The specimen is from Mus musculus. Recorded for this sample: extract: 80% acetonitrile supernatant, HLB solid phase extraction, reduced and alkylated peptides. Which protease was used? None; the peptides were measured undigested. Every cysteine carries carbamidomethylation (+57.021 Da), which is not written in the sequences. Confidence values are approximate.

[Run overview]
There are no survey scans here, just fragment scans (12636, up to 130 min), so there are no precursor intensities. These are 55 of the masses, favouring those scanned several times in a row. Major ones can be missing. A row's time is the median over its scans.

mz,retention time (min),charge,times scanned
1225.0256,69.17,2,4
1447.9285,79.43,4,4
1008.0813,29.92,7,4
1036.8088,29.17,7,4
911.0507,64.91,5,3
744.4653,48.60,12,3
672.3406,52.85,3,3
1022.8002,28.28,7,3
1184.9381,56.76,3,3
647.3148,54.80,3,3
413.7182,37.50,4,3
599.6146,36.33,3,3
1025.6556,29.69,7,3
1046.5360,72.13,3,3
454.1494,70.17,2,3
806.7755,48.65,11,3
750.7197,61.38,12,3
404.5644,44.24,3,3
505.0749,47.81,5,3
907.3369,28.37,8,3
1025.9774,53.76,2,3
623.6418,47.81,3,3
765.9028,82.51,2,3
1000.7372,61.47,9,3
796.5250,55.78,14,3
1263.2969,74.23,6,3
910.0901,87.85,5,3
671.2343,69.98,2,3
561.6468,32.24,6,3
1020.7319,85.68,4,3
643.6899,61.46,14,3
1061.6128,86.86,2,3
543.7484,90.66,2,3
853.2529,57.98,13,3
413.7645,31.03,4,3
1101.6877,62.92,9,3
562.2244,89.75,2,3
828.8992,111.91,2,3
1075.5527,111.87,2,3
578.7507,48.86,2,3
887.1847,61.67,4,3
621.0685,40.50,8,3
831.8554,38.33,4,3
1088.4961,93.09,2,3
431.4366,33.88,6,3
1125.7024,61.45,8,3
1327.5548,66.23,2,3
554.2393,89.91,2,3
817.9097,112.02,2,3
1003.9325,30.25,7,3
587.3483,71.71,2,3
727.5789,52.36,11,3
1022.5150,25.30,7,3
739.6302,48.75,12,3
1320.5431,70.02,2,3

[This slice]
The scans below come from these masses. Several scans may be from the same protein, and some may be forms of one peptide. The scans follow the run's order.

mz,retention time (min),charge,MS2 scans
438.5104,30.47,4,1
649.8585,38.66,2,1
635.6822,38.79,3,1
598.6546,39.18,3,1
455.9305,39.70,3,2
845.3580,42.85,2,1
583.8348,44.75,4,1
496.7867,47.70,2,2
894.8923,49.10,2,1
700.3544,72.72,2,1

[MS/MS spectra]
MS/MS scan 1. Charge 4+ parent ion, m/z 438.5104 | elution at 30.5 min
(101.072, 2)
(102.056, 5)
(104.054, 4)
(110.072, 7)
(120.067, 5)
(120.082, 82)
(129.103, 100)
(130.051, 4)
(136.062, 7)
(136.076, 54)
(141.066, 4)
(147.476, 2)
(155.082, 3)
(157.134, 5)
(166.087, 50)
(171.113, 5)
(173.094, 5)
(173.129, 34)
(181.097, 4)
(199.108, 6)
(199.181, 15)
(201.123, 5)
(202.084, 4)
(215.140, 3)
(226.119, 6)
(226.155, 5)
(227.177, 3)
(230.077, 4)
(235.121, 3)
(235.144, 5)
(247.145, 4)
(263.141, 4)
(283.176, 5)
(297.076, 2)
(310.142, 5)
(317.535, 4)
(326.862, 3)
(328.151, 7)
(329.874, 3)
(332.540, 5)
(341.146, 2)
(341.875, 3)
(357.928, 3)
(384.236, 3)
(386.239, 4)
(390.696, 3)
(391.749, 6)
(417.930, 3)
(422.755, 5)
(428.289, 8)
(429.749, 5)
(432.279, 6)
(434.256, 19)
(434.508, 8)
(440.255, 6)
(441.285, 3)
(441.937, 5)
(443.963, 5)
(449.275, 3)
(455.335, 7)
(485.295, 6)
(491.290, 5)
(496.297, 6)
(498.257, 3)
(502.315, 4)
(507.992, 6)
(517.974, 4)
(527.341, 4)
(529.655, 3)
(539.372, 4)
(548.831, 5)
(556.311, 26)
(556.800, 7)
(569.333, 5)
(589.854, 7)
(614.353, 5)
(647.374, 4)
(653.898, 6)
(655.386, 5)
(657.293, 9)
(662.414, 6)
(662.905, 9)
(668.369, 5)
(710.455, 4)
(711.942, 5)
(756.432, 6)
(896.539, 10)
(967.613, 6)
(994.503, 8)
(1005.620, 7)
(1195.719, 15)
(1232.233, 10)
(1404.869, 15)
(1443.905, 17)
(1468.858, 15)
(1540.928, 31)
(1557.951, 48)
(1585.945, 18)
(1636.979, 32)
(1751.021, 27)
Peptide call: NDKKKGPKVTVKVYF
Confidence: near certain
Source protein: Peptidyl-prolyl cis-trans isomerase B (Ppib, P24369)
Fragment matches:
F immonium: 120.082
Y immonium: 136.076
y1: 166.087
a14: 1557.951
internal VT-CO: 173.129
y14: 1636.979
p: 1751.021
y4: 556.311
p-NH3 4+: 434.256
b14: 1585.945
b11: 1195.719
b13-H2O: 1404.869
b8: 896.539
p-NH3 4+ 13C: 434.508
internal KVTV: 428.289
b11-NH3 2+: 589.854
b12 2+: 662.414
b12-NH3 2+: 653.898
b8-NH3 2+: 440.255
y6: 756.432
y13 3+: 507.992
b12 3+: 441.937
b10 2+: 548.831
y10 2+: 569.333
b9 3+: 332.540
internal VY-CO: 235.144
b13 2+: 711.942
internal PK: 226.155
internal VT: 201.123
internal KGP: 283.176
b5: 614.353
y5: 655.386
internal VY: 263.141
b2: 230.077
a2: 202.084
internal GP: 155.082
b4-NH3 2+: 235.121
b3-NH3: 341.146

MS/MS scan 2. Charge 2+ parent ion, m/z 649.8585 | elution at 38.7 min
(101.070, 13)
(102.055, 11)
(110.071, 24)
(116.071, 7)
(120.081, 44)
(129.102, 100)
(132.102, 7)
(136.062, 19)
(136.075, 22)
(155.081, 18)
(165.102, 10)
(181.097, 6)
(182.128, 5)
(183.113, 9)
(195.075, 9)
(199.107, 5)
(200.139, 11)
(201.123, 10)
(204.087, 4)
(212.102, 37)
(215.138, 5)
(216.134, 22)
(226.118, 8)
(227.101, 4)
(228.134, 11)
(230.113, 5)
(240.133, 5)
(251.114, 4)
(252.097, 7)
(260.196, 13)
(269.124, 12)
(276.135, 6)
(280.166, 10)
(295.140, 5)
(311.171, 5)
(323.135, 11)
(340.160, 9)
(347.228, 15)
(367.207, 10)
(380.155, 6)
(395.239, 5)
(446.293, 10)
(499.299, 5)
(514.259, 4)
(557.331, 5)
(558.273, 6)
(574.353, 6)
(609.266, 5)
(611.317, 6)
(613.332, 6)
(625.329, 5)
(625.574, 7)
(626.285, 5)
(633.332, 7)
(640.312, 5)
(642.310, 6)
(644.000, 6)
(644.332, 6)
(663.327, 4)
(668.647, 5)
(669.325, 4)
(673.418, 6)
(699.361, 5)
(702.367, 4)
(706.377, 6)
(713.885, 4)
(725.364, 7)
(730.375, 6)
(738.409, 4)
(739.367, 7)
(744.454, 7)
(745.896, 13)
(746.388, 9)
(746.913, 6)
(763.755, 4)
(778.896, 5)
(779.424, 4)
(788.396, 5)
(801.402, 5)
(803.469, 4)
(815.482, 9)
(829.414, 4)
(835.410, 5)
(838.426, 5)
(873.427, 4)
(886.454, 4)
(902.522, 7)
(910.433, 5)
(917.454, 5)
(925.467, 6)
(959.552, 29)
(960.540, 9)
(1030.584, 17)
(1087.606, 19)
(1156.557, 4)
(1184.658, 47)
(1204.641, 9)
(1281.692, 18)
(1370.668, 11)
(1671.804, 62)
Peptide call: NPGAGSAAVQVSKL
Confidence: near certain
Source protein: Chymotrypsin-like elastase family member 2A (Cela2a, P05208)
Fragment matches:
y13: 1184.658
b2: 212.102
y10: 959.552
y12: 1087.606
y11: 1030.584
y3: 347.228
Q immonium: 101.070
y2: 260.196
b3: 269.124
b4-NH3: 323.135
y4: 446.293
b4: 340.160
b2-NH3: 195.075
internal PGA: 226.118
y7: 744.454
b9: 725.364
b3-NH3: 252.097
y9: 902.522
y1: 132.102
b5-NH3: 380.155
y6: 673.418
y5: 574.353
b10-H2O: 835.410
b8: 626.285
internal SAA: 230.113
y5-NH3: 557.331
b8-NH3: 609.266
b3-H2O: 251.114

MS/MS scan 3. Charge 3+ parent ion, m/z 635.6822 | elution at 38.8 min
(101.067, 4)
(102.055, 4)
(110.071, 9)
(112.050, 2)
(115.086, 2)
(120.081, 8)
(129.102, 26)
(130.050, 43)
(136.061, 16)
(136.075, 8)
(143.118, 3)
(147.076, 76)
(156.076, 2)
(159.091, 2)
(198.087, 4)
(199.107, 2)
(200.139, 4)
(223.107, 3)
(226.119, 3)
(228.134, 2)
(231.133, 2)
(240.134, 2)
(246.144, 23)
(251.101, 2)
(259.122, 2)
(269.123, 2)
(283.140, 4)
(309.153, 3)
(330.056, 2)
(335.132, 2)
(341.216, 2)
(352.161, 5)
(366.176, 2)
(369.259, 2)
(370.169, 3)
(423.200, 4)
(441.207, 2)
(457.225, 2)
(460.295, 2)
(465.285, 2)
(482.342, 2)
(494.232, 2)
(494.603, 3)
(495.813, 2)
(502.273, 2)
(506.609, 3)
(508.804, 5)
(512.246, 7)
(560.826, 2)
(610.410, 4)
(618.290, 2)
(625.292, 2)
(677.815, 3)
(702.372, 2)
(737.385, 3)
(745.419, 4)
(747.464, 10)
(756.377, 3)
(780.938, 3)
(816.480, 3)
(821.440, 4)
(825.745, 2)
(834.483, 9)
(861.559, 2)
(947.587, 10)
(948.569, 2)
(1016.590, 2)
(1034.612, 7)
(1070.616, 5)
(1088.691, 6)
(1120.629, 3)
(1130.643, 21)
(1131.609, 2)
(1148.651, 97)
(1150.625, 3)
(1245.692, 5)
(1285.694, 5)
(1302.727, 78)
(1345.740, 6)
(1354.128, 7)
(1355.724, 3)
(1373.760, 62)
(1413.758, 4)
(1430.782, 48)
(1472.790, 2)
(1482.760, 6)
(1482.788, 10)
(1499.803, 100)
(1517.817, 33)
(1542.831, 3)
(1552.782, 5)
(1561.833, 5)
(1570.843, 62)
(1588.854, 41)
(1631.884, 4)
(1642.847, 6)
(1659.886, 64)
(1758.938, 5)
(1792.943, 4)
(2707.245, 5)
Peptide call: RVLLGAHSLSNPGAGSAAVQ
Confidence: near certain
Source protein: Chymotrypsin-like elastase family member 2A (Cela2a, P05208)
Fragment matches:
b16-H2O: 1499.803
b11: 1148.651
b13: 1302.727
y1: 147.076
b18: 1659.886
b17-H2O: 1570.843
b14: 1373.760
b15: 1430.782
y1-NH3: 130.050
b17: 1588.854
b16: 1517.817
y2: 246.144
b11-H2O: 1130.643
b9: 947.587
b7: 747.464
b8: 834.483
H immonium: 110.071
b2-NH3 2+: 120.081
b10: 1034.612
b18-NH3: 1642.847
b13-NH3: 1285.694
b19: 1758.938
b10-H2O 2+: 508.804
b12: 1245.692
a18: 1631.884
internal PGAG: 283.140
b15-NH3: 1413.758
b18-H2O 2+: 821.440
b6: 610.410
internal PGA: 226.119
b8-H2O: 816.480
internal PGAGS: 370.169
b11-NH3: 1131.609
internal PGAGSA: 441.207
b10-H2O: 1016.590
b4: 482.342
internal NPG: 269.123
b3: 369.259
y2-H2O: 228.134
b9-H2O 2+: 465.285

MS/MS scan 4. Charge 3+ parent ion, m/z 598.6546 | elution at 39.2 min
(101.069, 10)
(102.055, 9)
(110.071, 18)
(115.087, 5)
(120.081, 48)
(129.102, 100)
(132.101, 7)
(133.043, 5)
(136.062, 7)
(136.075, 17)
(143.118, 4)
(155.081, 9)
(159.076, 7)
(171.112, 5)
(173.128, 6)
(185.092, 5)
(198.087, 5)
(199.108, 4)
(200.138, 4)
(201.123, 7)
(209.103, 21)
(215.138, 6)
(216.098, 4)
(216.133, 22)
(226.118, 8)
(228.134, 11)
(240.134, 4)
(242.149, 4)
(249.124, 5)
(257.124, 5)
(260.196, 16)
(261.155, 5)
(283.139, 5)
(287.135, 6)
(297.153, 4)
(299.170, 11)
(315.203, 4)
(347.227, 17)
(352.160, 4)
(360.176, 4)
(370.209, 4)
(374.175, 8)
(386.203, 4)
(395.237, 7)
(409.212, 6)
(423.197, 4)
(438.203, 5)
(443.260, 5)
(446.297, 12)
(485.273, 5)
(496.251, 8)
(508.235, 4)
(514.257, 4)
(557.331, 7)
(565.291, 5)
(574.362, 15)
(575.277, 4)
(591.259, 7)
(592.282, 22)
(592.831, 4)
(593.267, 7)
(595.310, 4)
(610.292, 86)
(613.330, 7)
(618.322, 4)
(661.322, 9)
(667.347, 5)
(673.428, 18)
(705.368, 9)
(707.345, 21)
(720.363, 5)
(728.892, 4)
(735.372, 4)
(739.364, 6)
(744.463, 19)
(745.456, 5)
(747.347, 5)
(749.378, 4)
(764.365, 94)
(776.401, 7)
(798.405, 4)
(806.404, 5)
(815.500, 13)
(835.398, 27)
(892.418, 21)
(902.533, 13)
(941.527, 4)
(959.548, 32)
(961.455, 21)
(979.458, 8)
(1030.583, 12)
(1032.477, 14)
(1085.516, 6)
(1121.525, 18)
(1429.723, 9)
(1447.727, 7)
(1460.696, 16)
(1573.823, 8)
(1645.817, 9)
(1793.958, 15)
Against scan 2, this peptide measures about 495.24 Da heavier. The peaks in common include that scan's y3, y4, y5, y6, y7, y9, y10 and y11. Moved by the same mass: that scan's b2 to 707.345 (b7 here), b3 to 764.365 (b8 here), b4 to 835.398 (b9 here), b8 to 1121.525 (b13 here).
Peptide call: AHSLSNPGAGSAAVQVSKL
Confidence: near certain
Source protein: Chymotrypsin-like elastase family member 2A (Cela2a, P05208)
Fragment matches:
b8: 764.365
b6: 610.292
y10: 959.548
b9: 835.398
b6-H2O: 592.282
internal SK: 216.133
b7: 707.345
b11-H2O: 961.455
b10: 892.418
b2: 209.103
y7: 744.463
b13: 1121.525
y6: 673.428
H immonium: 110.071
y3: 347.227
y2: 260.196
y5: 574.362
b12-H2O: 1032.477
y8: 815.500
y9: 902.533
y4: 446.297
y11: 1030.583
internal VQ: 228.134
internal AVQ: 299.170
Q immonium: 101.069
b16-H2O: 1429.723
internal PG: 155.081
b18-NH3: 1645.817
b11: 979.458
internal PGA: 226.118
b8-NH3 2+: 374.175
b5: 496.251
y1: 132.101
b6-NH3: 593.267
internal SA: 159.076
y5-NH3: 557.331
b16: 1447.727
internal SL: 201.123
y4-NH3 2+: 215.138
b4: 409.212
internal AGSA: 287.135
internal SL-CO: 173.128
internal AV: 171.112
internal AGS-H2O: 198.087
internal PGAG: 283.139
y9-NH3 2+: 443.260
b10-NH3 2+: 438.203
b8-NH3: 747.347
internal AV-CO: 143.118
internal AAVQ: 370.209
internal AGS: 216.098
internal VSK: 315.203
y13 2+: 592.831
internal VQ-CO: 200.138
internal AAV: 242.149
y10-H2O: 941.527

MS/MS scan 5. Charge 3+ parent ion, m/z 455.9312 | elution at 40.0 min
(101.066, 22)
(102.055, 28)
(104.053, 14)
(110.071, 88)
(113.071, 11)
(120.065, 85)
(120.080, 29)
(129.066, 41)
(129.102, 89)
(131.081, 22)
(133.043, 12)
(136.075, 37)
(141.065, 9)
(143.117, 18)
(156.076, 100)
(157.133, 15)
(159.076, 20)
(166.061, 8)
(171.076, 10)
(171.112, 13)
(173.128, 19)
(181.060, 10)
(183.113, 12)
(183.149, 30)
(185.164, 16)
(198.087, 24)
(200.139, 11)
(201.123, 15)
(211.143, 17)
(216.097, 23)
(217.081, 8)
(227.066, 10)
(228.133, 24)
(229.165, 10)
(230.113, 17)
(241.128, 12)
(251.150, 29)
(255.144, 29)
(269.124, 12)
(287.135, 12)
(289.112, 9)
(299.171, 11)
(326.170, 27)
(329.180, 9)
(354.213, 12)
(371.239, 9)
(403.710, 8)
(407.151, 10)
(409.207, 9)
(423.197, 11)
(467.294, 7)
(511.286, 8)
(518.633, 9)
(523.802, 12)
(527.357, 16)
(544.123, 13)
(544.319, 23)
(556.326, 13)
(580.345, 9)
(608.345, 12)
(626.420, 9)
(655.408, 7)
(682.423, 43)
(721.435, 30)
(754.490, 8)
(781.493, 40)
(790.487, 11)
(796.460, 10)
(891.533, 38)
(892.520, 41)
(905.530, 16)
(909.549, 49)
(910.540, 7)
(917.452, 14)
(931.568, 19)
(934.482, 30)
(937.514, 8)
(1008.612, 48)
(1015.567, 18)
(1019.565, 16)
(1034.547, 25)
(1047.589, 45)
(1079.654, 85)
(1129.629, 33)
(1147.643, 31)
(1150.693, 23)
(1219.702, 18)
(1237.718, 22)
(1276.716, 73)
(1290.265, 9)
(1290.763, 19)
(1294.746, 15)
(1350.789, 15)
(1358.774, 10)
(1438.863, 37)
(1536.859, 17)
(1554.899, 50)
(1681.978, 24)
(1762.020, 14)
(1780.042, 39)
Peptide call: AGSAAVQVSKLVVH
Confidence: near certain
Source protein: Chymotrypsin-like elastase family member 2A (Cela2a, P05208)
Fragment matches:
y1: 156.076
H immonium: 110.071
y10: 1079.654
y8: 909.549
y9: 1008.612
y6: 682.423
b2: 129.066
y8-NH3: 892.520
y7: 781.493
y8-H2O: 891.533
y2: 255.144
b3-H2O: 198.087
b3: 216.097
y11: 1150.693
y12: 1237.718
y12-H2O: 1219.702
internal SAA: 230.113
y13: 1294.746
b12 2+: 556.326
y3: 354.213
b4-H2O: 269.124
b4: 287.135
internal AVQ: 299.171
internal SAAV: 329.180
y4: 467.294

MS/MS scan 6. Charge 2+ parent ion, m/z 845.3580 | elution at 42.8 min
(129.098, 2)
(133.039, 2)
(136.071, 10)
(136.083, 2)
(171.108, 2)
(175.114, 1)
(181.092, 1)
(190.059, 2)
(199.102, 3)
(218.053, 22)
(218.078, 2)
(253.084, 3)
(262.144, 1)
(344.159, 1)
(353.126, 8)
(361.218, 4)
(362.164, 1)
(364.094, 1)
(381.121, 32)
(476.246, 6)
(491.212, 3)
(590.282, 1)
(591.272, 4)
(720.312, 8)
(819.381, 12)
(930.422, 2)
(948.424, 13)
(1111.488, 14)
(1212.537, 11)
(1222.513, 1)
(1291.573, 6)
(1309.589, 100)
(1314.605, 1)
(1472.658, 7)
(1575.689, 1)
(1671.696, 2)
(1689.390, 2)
Peptide call: CGYPTYEVEDDVSR
Confidence: near certain
Source protein: Chymotrypsin-like elastase family member 2A (Cela2a, P05208)
Fragment matches:
y11: 1309.589
b3: 381.121
y9: 1111.488
y8: 948.424
y7: 819.381
y10: 1212.537
a3: 353.126
y6: 720.312
y12: 1472.658
y11-H2O: 1291.573
y4: 476.246
y3: 361.218
y5: 591.272
internal PTYE: 491.212
y8-H2O: 930.422
internal PTYEV: 590.282

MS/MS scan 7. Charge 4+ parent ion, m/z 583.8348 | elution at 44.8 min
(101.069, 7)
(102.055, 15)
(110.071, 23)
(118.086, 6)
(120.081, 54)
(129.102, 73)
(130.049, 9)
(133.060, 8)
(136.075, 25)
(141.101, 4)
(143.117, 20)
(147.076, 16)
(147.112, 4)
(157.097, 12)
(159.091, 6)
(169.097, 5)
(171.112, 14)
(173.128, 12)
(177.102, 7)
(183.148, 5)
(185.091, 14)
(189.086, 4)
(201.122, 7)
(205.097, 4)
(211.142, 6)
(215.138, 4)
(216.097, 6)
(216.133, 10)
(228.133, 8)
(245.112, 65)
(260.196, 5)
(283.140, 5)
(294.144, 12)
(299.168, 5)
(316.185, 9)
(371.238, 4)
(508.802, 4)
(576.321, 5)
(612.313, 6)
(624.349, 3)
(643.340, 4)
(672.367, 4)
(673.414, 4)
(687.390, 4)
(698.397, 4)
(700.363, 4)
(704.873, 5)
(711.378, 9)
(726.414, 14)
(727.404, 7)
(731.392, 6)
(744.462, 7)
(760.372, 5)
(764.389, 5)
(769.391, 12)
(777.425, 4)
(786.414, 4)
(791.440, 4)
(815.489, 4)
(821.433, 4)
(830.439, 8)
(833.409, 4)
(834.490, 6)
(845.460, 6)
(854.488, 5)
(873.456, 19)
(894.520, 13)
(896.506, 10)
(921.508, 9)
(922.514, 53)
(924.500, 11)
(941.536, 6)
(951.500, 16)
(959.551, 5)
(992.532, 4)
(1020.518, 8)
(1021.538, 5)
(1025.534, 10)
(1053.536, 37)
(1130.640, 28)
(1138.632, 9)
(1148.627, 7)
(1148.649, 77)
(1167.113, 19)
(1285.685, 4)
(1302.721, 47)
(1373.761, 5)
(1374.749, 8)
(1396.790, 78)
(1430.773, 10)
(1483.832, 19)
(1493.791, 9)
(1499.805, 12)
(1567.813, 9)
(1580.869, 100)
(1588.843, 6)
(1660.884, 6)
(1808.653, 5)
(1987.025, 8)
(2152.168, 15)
Against scan 3, this peptide measures about 427.29 Da heavier. Recurring here: that scan's b8, b11, b13, b14, b15 and b17. Shifted by that mass: that scan's y2 to 673.414 (y6 here).
Peptide call: RVLLGAHSLSNPGAGSAAVQVSKL
Confidence: very likely
Source protein: Chymotrypsin-like elastase family member 2A (Cela2a, P05208)
Fragment matches:
b11: 1148.649
b2-NH3 2+: 120.081
b13: 1302.721
b11-H2O: 1130.640
H immonium: 110.071
b16-H2O: 1499.805
b15: 1430.773
y17-H2O: 1567.813
b18 2+: 830.439
Q immonium: 101.069
y7: 744.462
b8: 834.490
internal AGS: 216.097
b17: 1588.843
y10-H2O: 941.536
y2: 260.196
b14: 1373.761
y10: 959.551
internal PGAG: 283.140
internal AVQ: 299.168
b13-NH3: 1285.685
b14 2+: 687.390
b17-NH3 2+: 786.414
y6: 673.414
b13-NH3 2+: 643.340
b18-H2O 2+: 821.433
b10-H2O 2+: 508.802
y8: 815.489
y4-NH3 2+: 215.138

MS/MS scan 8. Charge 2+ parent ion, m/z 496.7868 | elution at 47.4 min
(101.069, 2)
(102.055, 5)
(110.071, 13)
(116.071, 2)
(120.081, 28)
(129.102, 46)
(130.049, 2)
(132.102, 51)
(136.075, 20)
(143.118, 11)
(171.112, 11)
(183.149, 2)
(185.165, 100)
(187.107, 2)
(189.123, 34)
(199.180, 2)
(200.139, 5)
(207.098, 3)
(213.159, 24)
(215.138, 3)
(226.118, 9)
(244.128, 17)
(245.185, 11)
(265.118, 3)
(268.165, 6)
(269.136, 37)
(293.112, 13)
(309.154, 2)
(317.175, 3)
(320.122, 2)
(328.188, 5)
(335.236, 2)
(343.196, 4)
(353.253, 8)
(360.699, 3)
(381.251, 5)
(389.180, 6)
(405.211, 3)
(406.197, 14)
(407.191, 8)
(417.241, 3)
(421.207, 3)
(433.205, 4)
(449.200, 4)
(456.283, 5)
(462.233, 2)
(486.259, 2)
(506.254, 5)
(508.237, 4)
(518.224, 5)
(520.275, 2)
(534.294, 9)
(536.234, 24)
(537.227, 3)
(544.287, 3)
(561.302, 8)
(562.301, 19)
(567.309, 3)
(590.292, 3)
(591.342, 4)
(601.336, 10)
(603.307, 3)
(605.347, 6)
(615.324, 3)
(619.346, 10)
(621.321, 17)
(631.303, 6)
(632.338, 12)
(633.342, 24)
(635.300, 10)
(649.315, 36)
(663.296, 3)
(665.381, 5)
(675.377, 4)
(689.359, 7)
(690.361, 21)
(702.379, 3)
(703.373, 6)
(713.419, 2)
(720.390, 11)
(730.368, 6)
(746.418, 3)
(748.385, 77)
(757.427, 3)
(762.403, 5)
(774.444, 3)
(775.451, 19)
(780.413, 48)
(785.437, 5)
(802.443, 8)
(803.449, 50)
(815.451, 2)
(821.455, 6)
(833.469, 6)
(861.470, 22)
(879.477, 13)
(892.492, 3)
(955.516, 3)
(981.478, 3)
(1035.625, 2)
Peptide call: LVDKYEIL
Confidence: very likely
Source protein: Coatomer subunit delta (Arcn1, Q5XJY5)
Fragment matches:
a2: 185.165
b6: 748.385
y1: 132.102
y6: 780.413
b2: 213.159
internal DKYE: 536.234
b7: 861.470
Y immonium: 136.075
internal YEI: 406.197
y7: 879.477
y2: 245.185
a6: 720.390
b5-H2O: 601.336
b5: 619.346
internal KYEI: 534.294
internal DKY: 407.191
b6-H2O: 730.368
a7: 833.469
b4: 456.283
b3: 328.188
y5: 665.381
y6-H2O: 762.403
E immonium: 102.055
internal VDK: 343.196
internal KYE: 421.207

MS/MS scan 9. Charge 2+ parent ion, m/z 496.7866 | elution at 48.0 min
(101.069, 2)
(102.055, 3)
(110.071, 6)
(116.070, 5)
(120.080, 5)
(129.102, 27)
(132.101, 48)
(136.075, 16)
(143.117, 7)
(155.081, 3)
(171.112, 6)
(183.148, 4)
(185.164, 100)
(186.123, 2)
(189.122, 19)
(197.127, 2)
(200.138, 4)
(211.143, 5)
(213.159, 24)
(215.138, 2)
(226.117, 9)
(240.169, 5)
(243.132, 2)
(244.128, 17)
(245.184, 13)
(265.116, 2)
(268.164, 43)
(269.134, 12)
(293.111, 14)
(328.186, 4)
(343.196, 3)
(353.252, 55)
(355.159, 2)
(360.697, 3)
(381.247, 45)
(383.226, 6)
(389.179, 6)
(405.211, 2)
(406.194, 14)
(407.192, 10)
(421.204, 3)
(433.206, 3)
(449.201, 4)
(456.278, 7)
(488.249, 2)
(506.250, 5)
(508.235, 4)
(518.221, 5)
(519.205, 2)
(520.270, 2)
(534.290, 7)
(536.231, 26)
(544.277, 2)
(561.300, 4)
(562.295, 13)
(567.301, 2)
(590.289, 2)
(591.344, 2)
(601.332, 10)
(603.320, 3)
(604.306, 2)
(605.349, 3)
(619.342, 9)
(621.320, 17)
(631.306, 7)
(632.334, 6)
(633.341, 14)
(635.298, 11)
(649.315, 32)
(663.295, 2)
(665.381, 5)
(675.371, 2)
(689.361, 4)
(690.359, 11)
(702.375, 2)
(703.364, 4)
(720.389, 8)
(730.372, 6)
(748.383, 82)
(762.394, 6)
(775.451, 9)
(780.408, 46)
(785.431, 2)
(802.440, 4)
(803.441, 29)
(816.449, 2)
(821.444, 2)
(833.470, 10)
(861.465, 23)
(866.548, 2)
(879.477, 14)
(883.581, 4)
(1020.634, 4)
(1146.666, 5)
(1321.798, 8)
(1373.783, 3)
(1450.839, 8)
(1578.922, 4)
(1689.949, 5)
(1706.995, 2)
Same precursor as scan 8. Shared peaks include scan 8's b5, b6, b7, y1, y2, y5, y6 and y7.
Peptide call: LVDKYEIL
Confidence: very likely
Source protein: Coatomer subunit delta (Arcn1, Q5XJY5)
Fragment matches:
a2: 185.164
b6: 748.383
y1: 132.101
y6: 780.408
internal DKYE: 536.231
b2: 213.159
b7: 861.465
Y immonium: 136.075
y7: 879.477
internal YEI: 406.194
y2: 245.184
a7: 833.470
b5-H2O: 601.332
internal DKY: 407.192
b5: 619.342
a6: 720.389
internal KYEI: 534.290
b4: 456.278
b6-H2O: 730.372
y6-H2O: 762.394
y5: 665.381
b3: 328.186
E immonium: 102.055
internal VDK: 343.196
internal KYE: 421.204
a5: 591.344

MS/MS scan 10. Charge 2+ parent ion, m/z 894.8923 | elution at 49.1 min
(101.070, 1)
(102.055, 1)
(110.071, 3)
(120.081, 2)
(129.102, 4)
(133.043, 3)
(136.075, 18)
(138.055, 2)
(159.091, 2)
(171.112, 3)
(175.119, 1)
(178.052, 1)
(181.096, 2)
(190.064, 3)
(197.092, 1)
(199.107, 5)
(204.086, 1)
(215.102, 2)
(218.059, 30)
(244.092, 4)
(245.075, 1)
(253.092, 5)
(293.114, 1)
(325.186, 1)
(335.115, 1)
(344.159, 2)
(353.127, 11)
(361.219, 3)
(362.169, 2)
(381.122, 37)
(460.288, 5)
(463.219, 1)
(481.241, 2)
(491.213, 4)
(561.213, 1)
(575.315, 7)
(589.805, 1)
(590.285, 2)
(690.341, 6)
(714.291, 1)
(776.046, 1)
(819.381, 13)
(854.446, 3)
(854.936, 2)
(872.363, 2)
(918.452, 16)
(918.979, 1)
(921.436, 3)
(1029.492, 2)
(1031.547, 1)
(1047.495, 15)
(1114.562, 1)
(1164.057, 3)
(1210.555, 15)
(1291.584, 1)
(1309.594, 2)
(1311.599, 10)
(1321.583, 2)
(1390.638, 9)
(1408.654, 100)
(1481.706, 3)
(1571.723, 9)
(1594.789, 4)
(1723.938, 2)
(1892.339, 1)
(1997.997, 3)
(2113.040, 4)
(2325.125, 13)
Compared with scan 6, the neutral mass is about 99.07 Da heavier. Recurring here: that scan's b3. Moved by the same mass: scan 6's y3 to 460.288 (y4 here), y4 to 575.315 (y5 here), y5 to 690.341 (y6 here), y6 to 819.381 (y7 here), y7 to 918.452 (y8 here).
Peptide call: CGYPTYEVEDDVSRV
Confidence: near certain
Source protein: Chymotrypsin-like elastase family member 2A (Cela2a, P05208)
Fragment matches:
y12: 1408.654
b3: 381.122
b2: 218.059
Y immonium: 136.075
y8: 918.452
y10: 1210.555
y9: 1047.495
y7: 819.381
a3: 353.127
y11: 1311.599
y13: 1571.723
y12-H2O: 1390.638
y5: 575.315
y6: 690.341
y4: 460.288
internal PT: 199.107
internal PTYE: 491.213
internal PT-CO: 171.112
a1: 133.043
y3: 361.219
a2: 190.064
y9-H2O: 1029.492
internal PTYEV: 590.285
internal DV: 215.102
internal YPT-H2O: 344.159
internal PT-H2O: 181.096
internal YPT: 362.169
internal YE: 293.114
E immonium: 102.055
internal ED: 245.075
b5-H2O: 561.213

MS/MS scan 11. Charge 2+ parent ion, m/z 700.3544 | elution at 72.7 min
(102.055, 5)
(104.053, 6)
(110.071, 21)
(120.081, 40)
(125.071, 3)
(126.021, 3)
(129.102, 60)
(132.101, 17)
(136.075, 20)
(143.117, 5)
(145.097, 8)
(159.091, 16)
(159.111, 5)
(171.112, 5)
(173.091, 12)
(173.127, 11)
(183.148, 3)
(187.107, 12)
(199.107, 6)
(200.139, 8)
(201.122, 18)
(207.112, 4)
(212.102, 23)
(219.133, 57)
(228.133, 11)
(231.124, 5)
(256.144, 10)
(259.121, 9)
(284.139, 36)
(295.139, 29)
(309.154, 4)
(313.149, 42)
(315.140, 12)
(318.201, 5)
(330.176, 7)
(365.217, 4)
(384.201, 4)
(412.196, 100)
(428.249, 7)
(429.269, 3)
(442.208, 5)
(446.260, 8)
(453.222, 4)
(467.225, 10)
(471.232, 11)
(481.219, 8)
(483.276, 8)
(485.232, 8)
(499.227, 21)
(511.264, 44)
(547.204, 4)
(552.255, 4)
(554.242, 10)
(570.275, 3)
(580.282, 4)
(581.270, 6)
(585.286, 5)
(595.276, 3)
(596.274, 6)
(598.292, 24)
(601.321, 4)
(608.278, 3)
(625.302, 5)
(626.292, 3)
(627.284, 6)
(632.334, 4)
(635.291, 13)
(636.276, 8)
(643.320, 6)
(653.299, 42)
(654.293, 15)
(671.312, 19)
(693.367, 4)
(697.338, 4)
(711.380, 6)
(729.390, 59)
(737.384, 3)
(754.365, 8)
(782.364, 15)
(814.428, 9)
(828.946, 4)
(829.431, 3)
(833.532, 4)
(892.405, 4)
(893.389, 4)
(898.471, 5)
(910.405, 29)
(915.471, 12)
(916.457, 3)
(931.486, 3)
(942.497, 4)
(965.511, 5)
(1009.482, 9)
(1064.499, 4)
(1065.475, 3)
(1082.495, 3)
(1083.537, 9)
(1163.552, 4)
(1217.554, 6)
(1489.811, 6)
Peptide call: ATPNTWPWQVSL
Confidence: near certain
Source protein: Chymotrypsin-like elastase family member 2A (Cela2a, P05208)
Fragment matches:
internal PWQ: 412.196
y6: 729.390
y2: 219.133
internal PWQV: 511.264
internal TPN: 313.149
b6-H2O: 653.299
internal TPN-H2O: 295.139
internal PWQVS: 598.292
internal PNTW: 499.227
b6: 671.312
y2-H2O: 201.122
y1: 132.101
W immonium: 159.091
internal PNTWPW: 782.364
y7: 915.471
b2: 173.091
b5-H2O: 467.225
b5: 485.232
a2: 145.097
y4: 446.260
y4-H2O: 428.249
a6: 643.320
y6-H2O: 711.380
y3: 318.201
b9-H2O: 1064.499
b10-H2O: 1163.552
y5: 632.334
b9-NH3: 1065.475
b9: 1082.495

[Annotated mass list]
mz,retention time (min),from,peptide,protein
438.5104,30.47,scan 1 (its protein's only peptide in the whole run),NDKKKGPKVTVKVYF,Ppib (rests on one peptide)
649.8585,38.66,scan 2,NPGAGSAAVQVSKL,Cela2a
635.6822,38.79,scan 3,RVLLGAHSLSNPGAGSAAVQ,Cela2a
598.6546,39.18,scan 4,AHSLSNPGAGSAAVQVSKL,Cela2a
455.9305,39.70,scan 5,AGSAAVQVSKLVVH,Cela2a
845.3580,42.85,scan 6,CGYPTYEVEDDVSR,Cela2a
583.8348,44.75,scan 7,RVLLGAHSLSNPGAGSAAVQVSKL,Cela2a
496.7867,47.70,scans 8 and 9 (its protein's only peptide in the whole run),LVDKYEIL,Arcn1 (rests on one peptide)
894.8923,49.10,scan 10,CGYPTYEVEDDVSRV,Cela2a
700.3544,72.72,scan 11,ATPNTWPWQVSL,Cela2a

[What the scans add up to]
- Scans 2, 3, 4, 5, 6, 7, 10 and 11: 8 peptides of Chymotrypsin-like elastase family member 2A (Cela2a, P05208). These scans cover residues 17-31, 37-48 and 84-110 of its 271 residues.